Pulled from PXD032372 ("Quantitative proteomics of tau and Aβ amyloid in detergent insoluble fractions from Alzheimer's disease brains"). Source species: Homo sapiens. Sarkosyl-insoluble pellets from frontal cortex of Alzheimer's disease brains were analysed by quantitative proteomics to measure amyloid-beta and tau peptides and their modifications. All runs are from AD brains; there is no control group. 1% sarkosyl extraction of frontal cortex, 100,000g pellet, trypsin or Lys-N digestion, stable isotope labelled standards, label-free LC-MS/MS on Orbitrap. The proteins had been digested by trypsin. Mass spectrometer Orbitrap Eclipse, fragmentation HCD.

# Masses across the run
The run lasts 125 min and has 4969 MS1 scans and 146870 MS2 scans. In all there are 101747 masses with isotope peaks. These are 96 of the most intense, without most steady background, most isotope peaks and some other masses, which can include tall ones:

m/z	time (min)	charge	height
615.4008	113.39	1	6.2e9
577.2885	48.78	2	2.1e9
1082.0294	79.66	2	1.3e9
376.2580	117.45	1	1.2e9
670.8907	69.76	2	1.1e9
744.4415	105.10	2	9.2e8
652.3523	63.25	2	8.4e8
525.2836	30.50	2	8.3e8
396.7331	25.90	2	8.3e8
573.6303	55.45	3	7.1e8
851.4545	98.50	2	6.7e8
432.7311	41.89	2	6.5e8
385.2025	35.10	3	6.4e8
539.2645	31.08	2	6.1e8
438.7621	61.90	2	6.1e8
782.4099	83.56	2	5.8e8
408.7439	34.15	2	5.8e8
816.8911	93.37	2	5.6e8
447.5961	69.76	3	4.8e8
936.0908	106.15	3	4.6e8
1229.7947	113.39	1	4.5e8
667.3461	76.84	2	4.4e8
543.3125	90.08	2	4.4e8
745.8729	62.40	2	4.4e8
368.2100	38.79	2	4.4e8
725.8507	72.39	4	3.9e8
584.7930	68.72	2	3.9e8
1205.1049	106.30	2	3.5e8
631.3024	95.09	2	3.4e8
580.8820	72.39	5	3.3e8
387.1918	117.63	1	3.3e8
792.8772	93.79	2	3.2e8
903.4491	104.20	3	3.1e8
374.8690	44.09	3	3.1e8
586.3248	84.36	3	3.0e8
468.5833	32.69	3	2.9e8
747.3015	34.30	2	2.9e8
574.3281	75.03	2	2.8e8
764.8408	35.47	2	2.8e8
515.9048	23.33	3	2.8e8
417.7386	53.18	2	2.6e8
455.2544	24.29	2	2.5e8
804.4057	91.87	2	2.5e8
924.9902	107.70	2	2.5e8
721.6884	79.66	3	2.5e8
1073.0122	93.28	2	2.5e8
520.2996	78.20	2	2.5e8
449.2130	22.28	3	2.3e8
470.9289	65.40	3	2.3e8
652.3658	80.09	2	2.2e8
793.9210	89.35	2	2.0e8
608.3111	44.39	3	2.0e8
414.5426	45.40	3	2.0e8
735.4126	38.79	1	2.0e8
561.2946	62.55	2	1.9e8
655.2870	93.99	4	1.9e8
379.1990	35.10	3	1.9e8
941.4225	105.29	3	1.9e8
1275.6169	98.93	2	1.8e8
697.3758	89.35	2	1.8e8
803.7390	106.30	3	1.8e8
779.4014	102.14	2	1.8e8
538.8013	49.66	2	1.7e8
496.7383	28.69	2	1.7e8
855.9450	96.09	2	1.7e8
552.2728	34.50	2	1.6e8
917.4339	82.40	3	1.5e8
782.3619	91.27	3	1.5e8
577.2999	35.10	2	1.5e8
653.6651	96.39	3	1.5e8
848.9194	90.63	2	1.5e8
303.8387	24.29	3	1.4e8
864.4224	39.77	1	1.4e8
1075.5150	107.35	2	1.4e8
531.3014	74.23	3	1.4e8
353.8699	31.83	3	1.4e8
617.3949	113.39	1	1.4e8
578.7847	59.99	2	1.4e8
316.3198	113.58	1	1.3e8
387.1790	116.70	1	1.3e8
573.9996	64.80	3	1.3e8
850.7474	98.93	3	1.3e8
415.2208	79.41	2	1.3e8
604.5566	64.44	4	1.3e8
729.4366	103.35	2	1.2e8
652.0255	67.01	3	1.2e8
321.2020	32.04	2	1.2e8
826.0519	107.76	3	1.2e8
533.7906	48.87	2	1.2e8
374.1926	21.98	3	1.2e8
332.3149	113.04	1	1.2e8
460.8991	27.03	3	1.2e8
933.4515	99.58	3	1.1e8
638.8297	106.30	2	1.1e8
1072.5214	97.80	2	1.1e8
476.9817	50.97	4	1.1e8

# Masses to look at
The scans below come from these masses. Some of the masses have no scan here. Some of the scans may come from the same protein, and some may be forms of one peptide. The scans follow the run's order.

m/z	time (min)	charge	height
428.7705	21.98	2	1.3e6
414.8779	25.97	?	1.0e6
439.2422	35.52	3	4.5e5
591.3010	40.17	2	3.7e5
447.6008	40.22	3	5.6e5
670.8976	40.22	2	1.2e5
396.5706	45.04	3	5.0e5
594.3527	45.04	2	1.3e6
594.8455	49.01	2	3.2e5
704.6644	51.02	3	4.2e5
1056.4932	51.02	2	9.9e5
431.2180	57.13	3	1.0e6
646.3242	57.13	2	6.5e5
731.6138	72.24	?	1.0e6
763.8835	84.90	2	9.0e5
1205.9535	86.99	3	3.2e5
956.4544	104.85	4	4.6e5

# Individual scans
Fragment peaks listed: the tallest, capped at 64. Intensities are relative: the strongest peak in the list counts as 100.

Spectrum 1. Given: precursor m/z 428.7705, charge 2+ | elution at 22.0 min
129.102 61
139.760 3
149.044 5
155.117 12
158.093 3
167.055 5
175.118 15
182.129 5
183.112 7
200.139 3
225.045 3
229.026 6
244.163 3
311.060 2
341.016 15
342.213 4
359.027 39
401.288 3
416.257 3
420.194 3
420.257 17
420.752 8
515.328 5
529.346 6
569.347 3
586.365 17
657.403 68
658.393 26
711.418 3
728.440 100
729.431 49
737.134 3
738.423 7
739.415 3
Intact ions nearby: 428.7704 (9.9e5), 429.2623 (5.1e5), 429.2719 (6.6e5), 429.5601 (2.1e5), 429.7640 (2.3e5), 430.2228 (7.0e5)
Candidate: KAAANIIR [50%]; KAAANILR [50%]
Source protein: Ras-specific guanine nucleotide-releasing factor 2 (RASGRF2, O14827) (or a close relative)
Matched peaks for the first candidate:
* 175.118 = y1 +R
* 401.288 = y3 +II
* 515.328 = y4 +N
* 586.365 = y5 +A
* 657.403 = y6 +A
* 728.440 = y7 +A
* 200.139 = b2 +KA
* 342.213 = b4 +AA
* 569.347 = b6 +NI
* 158.093 = y1-NH3
* 711.418 = y7-NH3
* 182.129 = b2-H2O
* 183.112 = b2-NH3
* 420.257 = precursor-NH3^2+

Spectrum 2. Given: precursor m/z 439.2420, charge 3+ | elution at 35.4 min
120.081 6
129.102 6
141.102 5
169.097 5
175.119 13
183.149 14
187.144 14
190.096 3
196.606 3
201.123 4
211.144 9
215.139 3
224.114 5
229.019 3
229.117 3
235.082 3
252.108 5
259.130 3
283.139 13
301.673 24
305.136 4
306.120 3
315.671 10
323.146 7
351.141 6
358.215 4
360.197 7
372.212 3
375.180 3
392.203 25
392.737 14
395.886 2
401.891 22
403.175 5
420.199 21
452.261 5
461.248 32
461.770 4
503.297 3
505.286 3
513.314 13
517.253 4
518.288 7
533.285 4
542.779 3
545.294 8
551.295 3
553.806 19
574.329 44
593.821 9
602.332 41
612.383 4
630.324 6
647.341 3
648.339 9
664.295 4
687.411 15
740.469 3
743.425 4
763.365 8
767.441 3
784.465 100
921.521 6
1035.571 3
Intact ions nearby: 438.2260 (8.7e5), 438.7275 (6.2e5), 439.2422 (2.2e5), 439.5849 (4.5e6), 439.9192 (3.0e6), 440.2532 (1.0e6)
Candidate: TLNSC[+57.0215]KVPQIR [90%]
Source protein: Ras-specific guanine nucleotide-releasing factor 2 (RASGRF2, O14827)
Matched peaks:
* 175.119 = y1 +R
* 513.314 = y4 +PQI
* 612.383 = y5 +V
* 551.295 = y9^2+
* 215.139 = b2 +TL
* 542.779 = y9-NH3^2+
* 187.144 = a2
Further peaks fit a co-eluting peptide: LPANHPLLTGQR [z=3] - b2 211.144, y3 360.197, y4 461.248, b5 533.285, y5 574.329, y6 687.411, y7 784.465, y8 921.521, y9 1035.571

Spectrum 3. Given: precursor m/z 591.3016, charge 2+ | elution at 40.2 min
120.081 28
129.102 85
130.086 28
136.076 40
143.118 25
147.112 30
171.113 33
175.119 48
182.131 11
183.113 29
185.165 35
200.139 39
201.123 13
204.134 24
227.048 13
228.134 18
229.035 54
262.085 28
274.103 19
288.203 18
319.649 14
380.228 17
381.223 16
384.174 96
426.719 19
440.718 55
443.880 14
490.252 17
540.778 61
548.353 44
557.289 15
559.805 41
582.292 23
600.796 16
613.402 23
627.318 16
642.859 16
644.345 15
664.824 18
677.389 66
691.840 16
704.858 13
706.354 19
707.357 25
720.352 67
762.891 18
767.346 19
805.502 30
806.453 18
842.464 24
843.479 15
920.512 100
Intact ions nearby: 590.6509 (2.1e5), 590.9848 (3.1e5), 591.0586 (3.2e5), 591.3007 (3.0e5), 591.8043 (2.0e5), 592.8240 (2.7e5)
Candidate: TC[+57.0215]DKEFIIR [99%]
Source protein: Ras-specific guanine nucleotide-releasing factor 2 (RASGRF2, O14827)
Matched peaks:
* 175.119 = y1 +R
* 288.203 = y2 +I
* 548.353 = y4 +FI
* 677.389 = y5 +E
* 920.512 = y7 +DK
* 540.778 = y8^2+ +C[+57.0215]
* 262.085 = b2 +TC[+57.0215]
* 582.292 = precursor-H2O^2+
* 120.081 = immonium F

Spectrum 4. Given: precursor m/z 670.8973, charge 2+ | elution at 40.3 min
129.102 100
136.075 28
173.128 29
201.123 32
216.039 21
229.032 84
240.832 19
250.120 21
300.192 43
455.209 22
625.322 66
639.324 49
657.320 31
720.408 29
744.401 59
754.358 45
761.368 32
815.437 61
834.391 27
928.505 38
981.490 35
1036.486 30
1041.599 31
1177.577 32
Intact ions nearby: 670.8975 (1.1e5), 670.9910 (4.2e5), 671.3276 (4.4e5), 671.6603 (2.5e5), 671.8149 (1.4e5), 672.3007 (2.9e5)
Candidate: TVVLLAPSRQEK [90%]
Source protein: Ras-specific guanine nucleotide-releasing factor 2 (RASGRF2, O14827)
Matched peaks:
* 744.401 = y6
* 815.437 = y7 +A
* 1041.599 = y9 +LL
* 201.123 = b2 +TV
* 300.192 = b3 +V
* 129.102 = y1-H2O
* 173.128 = a2

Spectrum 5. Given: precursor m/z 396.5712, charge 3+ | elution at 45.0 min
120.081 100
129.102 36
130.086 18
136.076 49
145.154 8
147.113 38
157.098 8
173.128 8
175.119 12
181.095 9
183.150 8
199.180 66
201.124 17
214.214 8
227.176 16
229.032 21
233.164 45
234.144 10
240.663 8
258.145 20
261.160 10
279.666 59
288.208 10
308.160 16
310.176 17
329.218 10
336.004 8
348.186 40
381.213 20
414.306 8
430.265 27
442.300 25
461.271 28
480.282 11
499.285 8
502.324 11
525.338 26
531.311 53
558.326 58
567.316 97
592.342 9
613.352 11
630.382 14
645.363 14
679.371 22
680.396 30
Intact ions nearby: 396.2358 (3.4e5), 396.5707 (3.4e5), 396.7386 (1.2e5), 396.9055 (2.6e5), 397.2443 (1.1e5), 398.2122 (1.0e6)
Candidate: KLSLTSPLNSK [99%]
Source protein: Ras-specific guanine nucleotide-releasing factor 2 (RASGRF2, O14827)
Matched peaks:
* 147.113 = y1 +K
* 234.144 = y2 +S
* 348.186 = y3 +N
* 461.271 = y4 +L
* 558.326 = y5 +P
* 279.666 = y5^2+
* 645.363 = y6 +S
* 329.218 = b3 +KLS
* 442.300 = b4 +L
* 630.382 = b6 +TS
* 129.102 = y1-H2O
* 130.086 = y1-NH3
* 525.338 = b5-H2O
* 613.352 = b6-NH3
* 414.306 = a4

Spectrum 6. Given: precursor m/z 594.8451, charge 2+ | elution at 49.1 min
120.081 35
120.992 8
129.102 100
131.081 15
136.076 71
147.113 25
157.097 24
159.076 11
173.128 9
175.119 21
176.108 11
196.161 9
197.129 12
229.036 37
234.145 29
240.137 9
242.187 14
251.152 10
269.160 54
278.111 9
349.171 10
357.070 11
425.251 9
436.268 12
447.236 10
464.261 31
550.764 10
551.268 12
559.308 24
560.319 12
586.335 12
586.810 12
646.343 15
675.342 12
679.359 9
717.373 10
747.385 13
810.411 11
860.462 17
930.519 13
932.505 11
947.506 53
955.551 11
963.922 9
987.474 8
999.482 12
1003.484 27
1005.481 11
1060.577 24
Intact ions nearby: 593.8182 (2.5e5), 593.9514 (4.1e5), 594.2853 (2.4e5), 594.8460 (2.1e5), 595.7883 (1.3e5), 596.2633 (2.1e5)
Relative to scan 5, this peptide measures about 0.98 Da heavier. Recurring here: that scan's y1 and y2. Moved by the same mass: scan 5's y3 to 349.171, y5 to 559.308, y6 to 646.343.
Candidate: KLSLTSPLN[+0.9840]SK [98%]
Source protein: Ras-specific guanine nucleotide-releasing factor 2 (RASGRF2, O14827)
Matched peaks:
* 147.113 = y1 +K
* 234.145 = y2 +S
* 349.171 = y3 +N[+0.9840]
* 559.308 = y5 +PL
* 646.343 = y6 +S
* 747.385 = y7 +T
* 860.462 = y8 +L
* 947.506 = y9 +S
* 1060.577 = y10 +L
* 242.187 = b2 +KL
* 955.551 = b9
* 129.102 = y1-H2O
* 586.335 = precursor-NH3^2+

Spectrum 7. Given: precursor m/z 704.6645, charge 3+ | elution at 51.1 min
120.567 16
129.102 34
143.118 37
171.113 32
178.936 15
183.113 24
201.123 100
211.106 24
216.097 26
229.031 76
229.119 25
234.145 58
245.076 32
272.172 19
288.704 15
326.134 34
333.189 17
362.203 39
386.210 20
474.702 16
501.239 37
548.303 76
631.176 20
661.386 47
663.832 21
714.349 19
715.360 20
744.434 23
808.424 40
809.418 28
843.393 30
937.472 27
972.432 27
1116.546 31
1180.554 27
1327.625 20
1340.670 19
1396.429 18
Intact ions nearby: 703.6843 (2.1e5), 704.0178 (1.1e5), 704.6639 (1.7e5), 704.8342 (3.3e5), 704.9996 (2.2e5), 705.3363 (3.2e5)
Candidate: GLSSPEQSPGTVEENVDNPR [90%]
Source protein: Ras-specific guanine nucleotide-releasing factor 2 (RASGRF2, O14827)
Matched peaks:
* 272.172 = y2 +PR
* 386.210 = y3 +N
* 501.239 = y4 +D
* 714.349 = y6 +NV
* 843.393 = y7 +E
* 972.432 = y8 +E
* 171.113 = b2 +GL
* 143.118 = a2
Further peaks fit a co-eluting peptide: EVDEQM[+15.9949]LSVQSK [z=2] - b2 229.119, y2 234.145, y3 362.203, y5 548.303, y6 661.386, y7 808.424

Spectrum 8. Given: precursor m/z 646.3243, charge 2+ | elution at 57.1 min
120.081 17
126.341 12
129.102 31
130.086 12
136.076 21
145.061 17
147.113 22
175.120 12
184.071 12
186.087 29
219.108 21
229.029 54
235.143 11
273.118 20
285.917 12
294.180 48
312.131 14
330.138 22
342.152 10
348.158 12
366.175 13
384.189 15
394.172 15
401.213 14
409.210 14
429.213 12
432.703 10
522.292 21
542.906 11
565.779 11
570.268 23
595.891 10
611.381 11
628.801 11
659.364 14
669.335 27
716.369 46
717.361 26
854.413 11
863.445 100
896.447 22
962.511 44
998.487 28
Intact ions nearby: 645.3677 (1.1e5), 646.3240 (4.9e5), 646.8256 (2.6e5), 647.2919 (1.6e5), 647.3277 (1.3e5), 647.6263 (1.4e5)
Candidate: GSGQVFGHLDFK [99%]
Source protein: Ras-specific guanine nucleotide-releasing factor 2 (RASGRF2, O14827)
Matched peaks:
* 147.113 = y1 +K
* 294.180 = y2 +F
* 409.210 = y3 +D
* 522.292 = y4 +L
* 659.364 = y5 +H
* 716.369 = y6 +G
* 863.445 = y7 +F
* 962.511 = y8 +V
* 145.061 = b2 +GS
* 330.138 = b4 +GQ
* 429.213 = b5 +V
* 998.487 = b10
* 129.102 = y1-H2O
* 130.086 = y1-NH3
* 565.779 = y10-NH3^2+
* 184.071 = b3-H2O
* 312.131 = b4-H2O
* 401.213 = a5
* 186.087 = GQ internal
* 273.118 = SGQ internal
* 366.175 = HLD internal
* 120.081 = immonium F

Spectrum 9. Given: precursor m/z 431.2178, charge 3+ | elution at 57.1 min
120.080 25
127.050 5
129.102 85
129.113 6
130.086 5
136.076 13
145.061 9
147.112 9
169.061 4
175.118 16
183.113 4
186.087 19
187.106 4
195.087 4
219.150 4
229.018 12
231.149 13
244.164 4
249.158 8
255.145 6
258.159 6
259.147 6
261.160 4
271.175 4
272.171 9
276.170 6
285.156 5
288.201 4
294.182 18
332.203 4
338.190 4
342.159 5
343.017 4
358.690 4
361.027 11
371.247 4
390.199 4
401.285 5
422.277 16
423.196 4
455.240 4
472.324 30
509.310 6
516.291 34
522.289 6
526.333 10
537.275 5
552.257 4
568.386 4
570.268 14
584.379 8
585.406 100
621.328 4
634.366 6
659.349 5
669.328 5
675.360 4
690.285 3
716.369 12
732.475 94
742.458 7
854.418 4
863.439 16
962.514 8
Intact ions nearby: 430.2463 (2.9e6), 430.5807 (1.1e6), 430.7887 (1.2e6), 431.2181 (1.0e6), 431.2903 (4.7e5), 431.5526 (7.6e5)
Same neutral mass as scan 8, in a different charge state and at about the same time. Recurring here: that scan's b2, y1, y2, y4, y5, y6, y7 and y8.
Candidate: GSGQVFGHLDFK [99%]
Source protein: Ras-specific guanine nucleotide-releasing factor 2 (RASGRF2, O14827)
Matched peaks:
* 147.112 = y1 +K
* 294.182 = y2 +F
* 522.289 = y4 +LD
* 659.349 = y5 +H
* 716.369 = y6 +G
* 358.690 = y6^2+
* 863.439 = y7 +F
* 962.514 = y8 +V
* 145.061 = b2 +GS
* 129.102 = y1-H2O
* 130.086 = y1-NH3
* 537.275 = y9-NH3^2+
* 127.050 = b2-H2O
* 120.080 = immonium F
Further peaks fit a co-eluting peptide: KFLALLR [z=2] - y1 175.118, b2 276.170, y2 288.201, y3 401.285, y4 472.324, y5 585.406, y6 732.475

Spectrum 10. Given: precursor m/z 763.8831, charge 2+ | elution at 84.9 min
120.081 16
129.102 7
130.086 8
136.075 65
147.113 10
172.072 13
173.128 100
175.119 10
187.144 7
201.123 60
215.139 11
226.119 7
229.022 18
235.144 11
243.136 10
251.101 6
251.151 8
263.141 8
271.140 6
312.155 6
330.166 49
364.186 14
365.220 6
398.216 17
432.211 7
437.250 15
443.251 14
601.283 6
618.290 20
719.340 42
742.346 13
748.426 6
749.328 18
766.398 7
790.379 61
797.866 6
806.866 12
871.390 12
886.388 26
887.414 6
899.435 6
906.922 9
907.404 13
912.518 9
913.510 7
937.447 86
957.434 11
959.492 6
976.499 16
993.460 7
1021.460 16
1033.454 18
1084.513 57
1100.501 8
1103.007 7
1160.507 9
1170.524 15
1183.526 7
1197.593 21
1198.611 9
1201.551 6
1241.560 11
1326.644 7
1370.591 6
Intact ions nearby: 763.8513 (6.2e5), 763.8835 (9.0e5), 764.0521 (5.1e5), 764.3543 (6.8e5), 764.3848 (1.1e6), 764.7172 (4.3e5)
Candidate: SLELFFATSQNNR [99%]
Source protein: Ras-specific guanine nucleotide-releasing factor 2 (RASGRF2, O14827)
Matched peaks:
* 175.119 = y1 +R
* 618.290 = y5
* 719.340 = y6 +T
* 790.379 = y7 +A
* 937.447 = y8 +F
* 1084.513 = y9 +F
* 1197.593 = y10 +L
* 1326.644 = y11 +E
* 201.123 = b2 +SL
* 330.166 = b3 +E
* 443.251 = b4 +L
* 312.155 = b3-H2O
* 173.128 = a2
* 120.081 = immonium F
Further peaks fit a co-eluting peptide: SIYVGNVDYGATAEELEAHFHGC[+57.0215]GSVNR [z=4] - b3 364.186, y8 886.388, y10 1170.524, y11 1241.560, y12 1370.591

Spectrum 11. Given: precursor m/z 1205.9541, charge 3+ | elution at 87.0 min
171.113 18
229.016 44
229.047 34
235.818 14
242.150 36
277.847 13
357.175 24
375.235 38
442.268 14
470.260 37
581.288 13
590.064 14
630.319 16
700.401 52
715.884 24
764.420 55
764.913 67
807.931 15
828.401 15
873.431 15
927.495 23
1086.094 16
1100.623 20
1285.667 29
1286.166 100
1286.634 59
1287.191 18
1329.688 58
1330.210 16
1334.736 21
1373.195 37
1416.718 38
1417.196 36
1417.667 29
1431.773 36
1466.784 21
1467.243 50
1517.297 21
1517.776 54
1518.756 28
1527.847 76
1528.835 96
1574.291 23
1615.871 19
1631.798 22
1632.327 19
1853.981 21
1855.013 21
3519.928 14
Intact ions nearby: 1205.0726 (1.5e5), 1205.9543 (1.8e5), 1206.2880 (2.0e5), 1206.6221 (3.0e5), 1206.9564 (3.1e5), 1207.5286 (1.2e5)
Candidate: IGALDLTTSSSPTTTTQSPAASPPPHTGQIPLDLSR [90%]
Source protein: Ras-specific guanine nucleotide-releasing factor 2 (RASGRF2, O14827)
Matched peaks:
* 375.235 = y3 +LSR
* 700.401 = y6 +PLD
* 715.884 = y13^2+
* 1527.847 = y14 +P
* 764.420 = y14^2+
* 807.931 = y15^2+ +S
* 1853.981 = y18 +PAA
* 927.495 = y18^2+
* 1285.667 = y25^2+
* 171.113 = b2 +IG
* 242.150 = b3 +A
* 470.260 = b5 +LD
* 442.268 = a5
* 357.175 = GALD internal

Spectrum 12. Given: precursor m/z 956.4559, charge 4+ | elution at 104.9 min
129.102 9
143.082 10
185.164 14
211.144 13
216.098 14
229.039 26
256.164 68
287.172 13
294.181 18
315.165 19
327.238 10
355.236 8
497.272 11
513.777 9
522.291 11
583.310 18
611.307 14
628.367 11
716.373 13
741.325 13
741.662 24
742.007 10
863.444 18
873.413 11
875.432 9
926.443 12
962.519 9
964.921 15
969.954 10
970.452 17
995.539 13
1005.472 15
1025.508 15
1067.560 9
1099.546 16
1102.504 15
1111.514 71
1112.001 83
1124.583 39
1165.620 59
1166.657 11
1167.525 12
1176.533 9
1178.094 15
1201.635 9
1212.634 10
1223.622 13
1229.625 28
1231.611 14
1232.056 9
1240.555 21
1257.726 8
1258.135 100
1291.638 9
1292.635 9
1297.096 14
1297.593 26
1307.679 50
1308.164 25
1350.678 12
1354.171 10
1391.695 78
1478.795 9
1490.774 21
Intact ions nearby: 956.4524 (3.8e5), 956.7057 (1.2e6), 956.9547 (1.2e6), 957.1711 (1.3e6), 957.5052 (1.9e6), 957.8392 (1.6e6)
Against scan 8, the neutral mass is about 2531.16 Da heavier. Recurring here: scan 8's y2, y4, y6, y7 and y8.
Candidate: TGGVLSLIDC[+57.0215]TLIEEPDASDDDSKGSGQVFGHLDFK [90%]
Source protein: Ras-specific guanine nucleotide-releasing factor 2 (RASGRF2, O14827)
Matched peaks:
* 294.181 = y2 +FK
* 522.291 = y4 +LD
* 716.373 = y6 +GH
* 863.444 = y7 +F
* 962.519 = y8 +V
* 1291.638 = y12
* 926.443 = y17^2+
* 969.954 = y18^2+ +S
* 1005.472 = y19^2+ +A
* 1111.514 = y21^2+ +PD
* 741.325 = y21^3+
* 1240.555 = y23^2+ +EE
* 1297.096 = y24^2+ +I
* 216.098 = b3 +TGG
* 315.165 = b4 +V
* 628.367 = b7 +LSL
* 129.102 = y1-H2O
* 1102.504 = y21-H2O^2+
* 1167.525 = y22-NH3^2+
* 1232.056 = y23-NH3^2+
* 497.272 = b6-H2O
* 1099.546 = b11-H2O
* 1212.634 = b12-H2O
* 287.172 = a4
* 741.662 = y21^3+ isotope
* 970.452 = y18^2+ isotope
* 1292.635 = y12 isotope
* 1297.593 = y24^2+ isotope
Further peaks fit a co-eluting peptide: AALVGGTTMIIDHVVPEPGSSLLTSFEK [z=3] - b2 143.082, b3 256.164, b4 355.236, y5 611.307, y11 1165.620, y14 1490.774

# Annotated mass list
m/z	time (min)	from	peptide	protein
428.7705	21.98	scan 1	KAAANIIR (I or L uncertain)	RASGRF2 (or a close relative)
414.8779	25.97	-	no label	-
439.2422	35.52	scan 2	TLNSC[+57.0215]KVPQIR	RASGRF2
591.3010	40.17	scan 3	TC[+57.0215]DKEFIIR	RASGRF2
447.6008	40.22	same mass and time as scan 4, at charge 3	TVVLLAPSRQEK	RASGRF2
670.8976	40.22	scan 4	TVVLLAPSRQEK	RASGRF2
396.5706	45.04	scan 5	KLSLTSPLNSK	RASGRF2
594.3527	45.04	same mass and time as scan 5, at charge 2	KLSLTSPLNSK	RASGRF2
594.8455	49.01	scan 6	KLSLTSPLN[+0.9840]SK	RASGRF2
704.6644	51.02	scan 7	GLSSPEQSPGTVEENVDNPR	RASGRF2
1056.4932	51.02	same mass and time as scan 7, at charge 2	GLSSPEQSPGTVEENVDNPR	RASGRF2
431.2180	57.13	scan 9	GSGQVFGHLDFK	RASGRF2
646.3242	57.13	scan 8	GSGQVFGHLDFK	RASGRF2
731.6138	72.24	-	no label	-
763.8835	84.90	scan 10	SLELFFATSQNNR	RASGRF2
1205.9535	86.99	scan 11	IGALDLTTSSSPTTTTQSPAASPPPHTGQIPLDLSR	RASGRF2
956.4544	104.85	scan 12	TGGVLSLIDC[+57.0215]TLIEEPDASDDDSKGSGQVFGHLDFK	RASGRF2

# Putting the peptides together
- Scans 1, 2, 3, 4, 5, 6, 7, 8, 9, 10, 11 and 12: 10 peptides of Ras-specific guanine nucleotide-releasing factor 2 (RASGRF2, O14827). These scans cover residues 518-553, 565-576, 630-640, 697-709, 744-810, 903-911 and 962-969 of its 1237 residues. 1 of the peptides could also come from a close relative.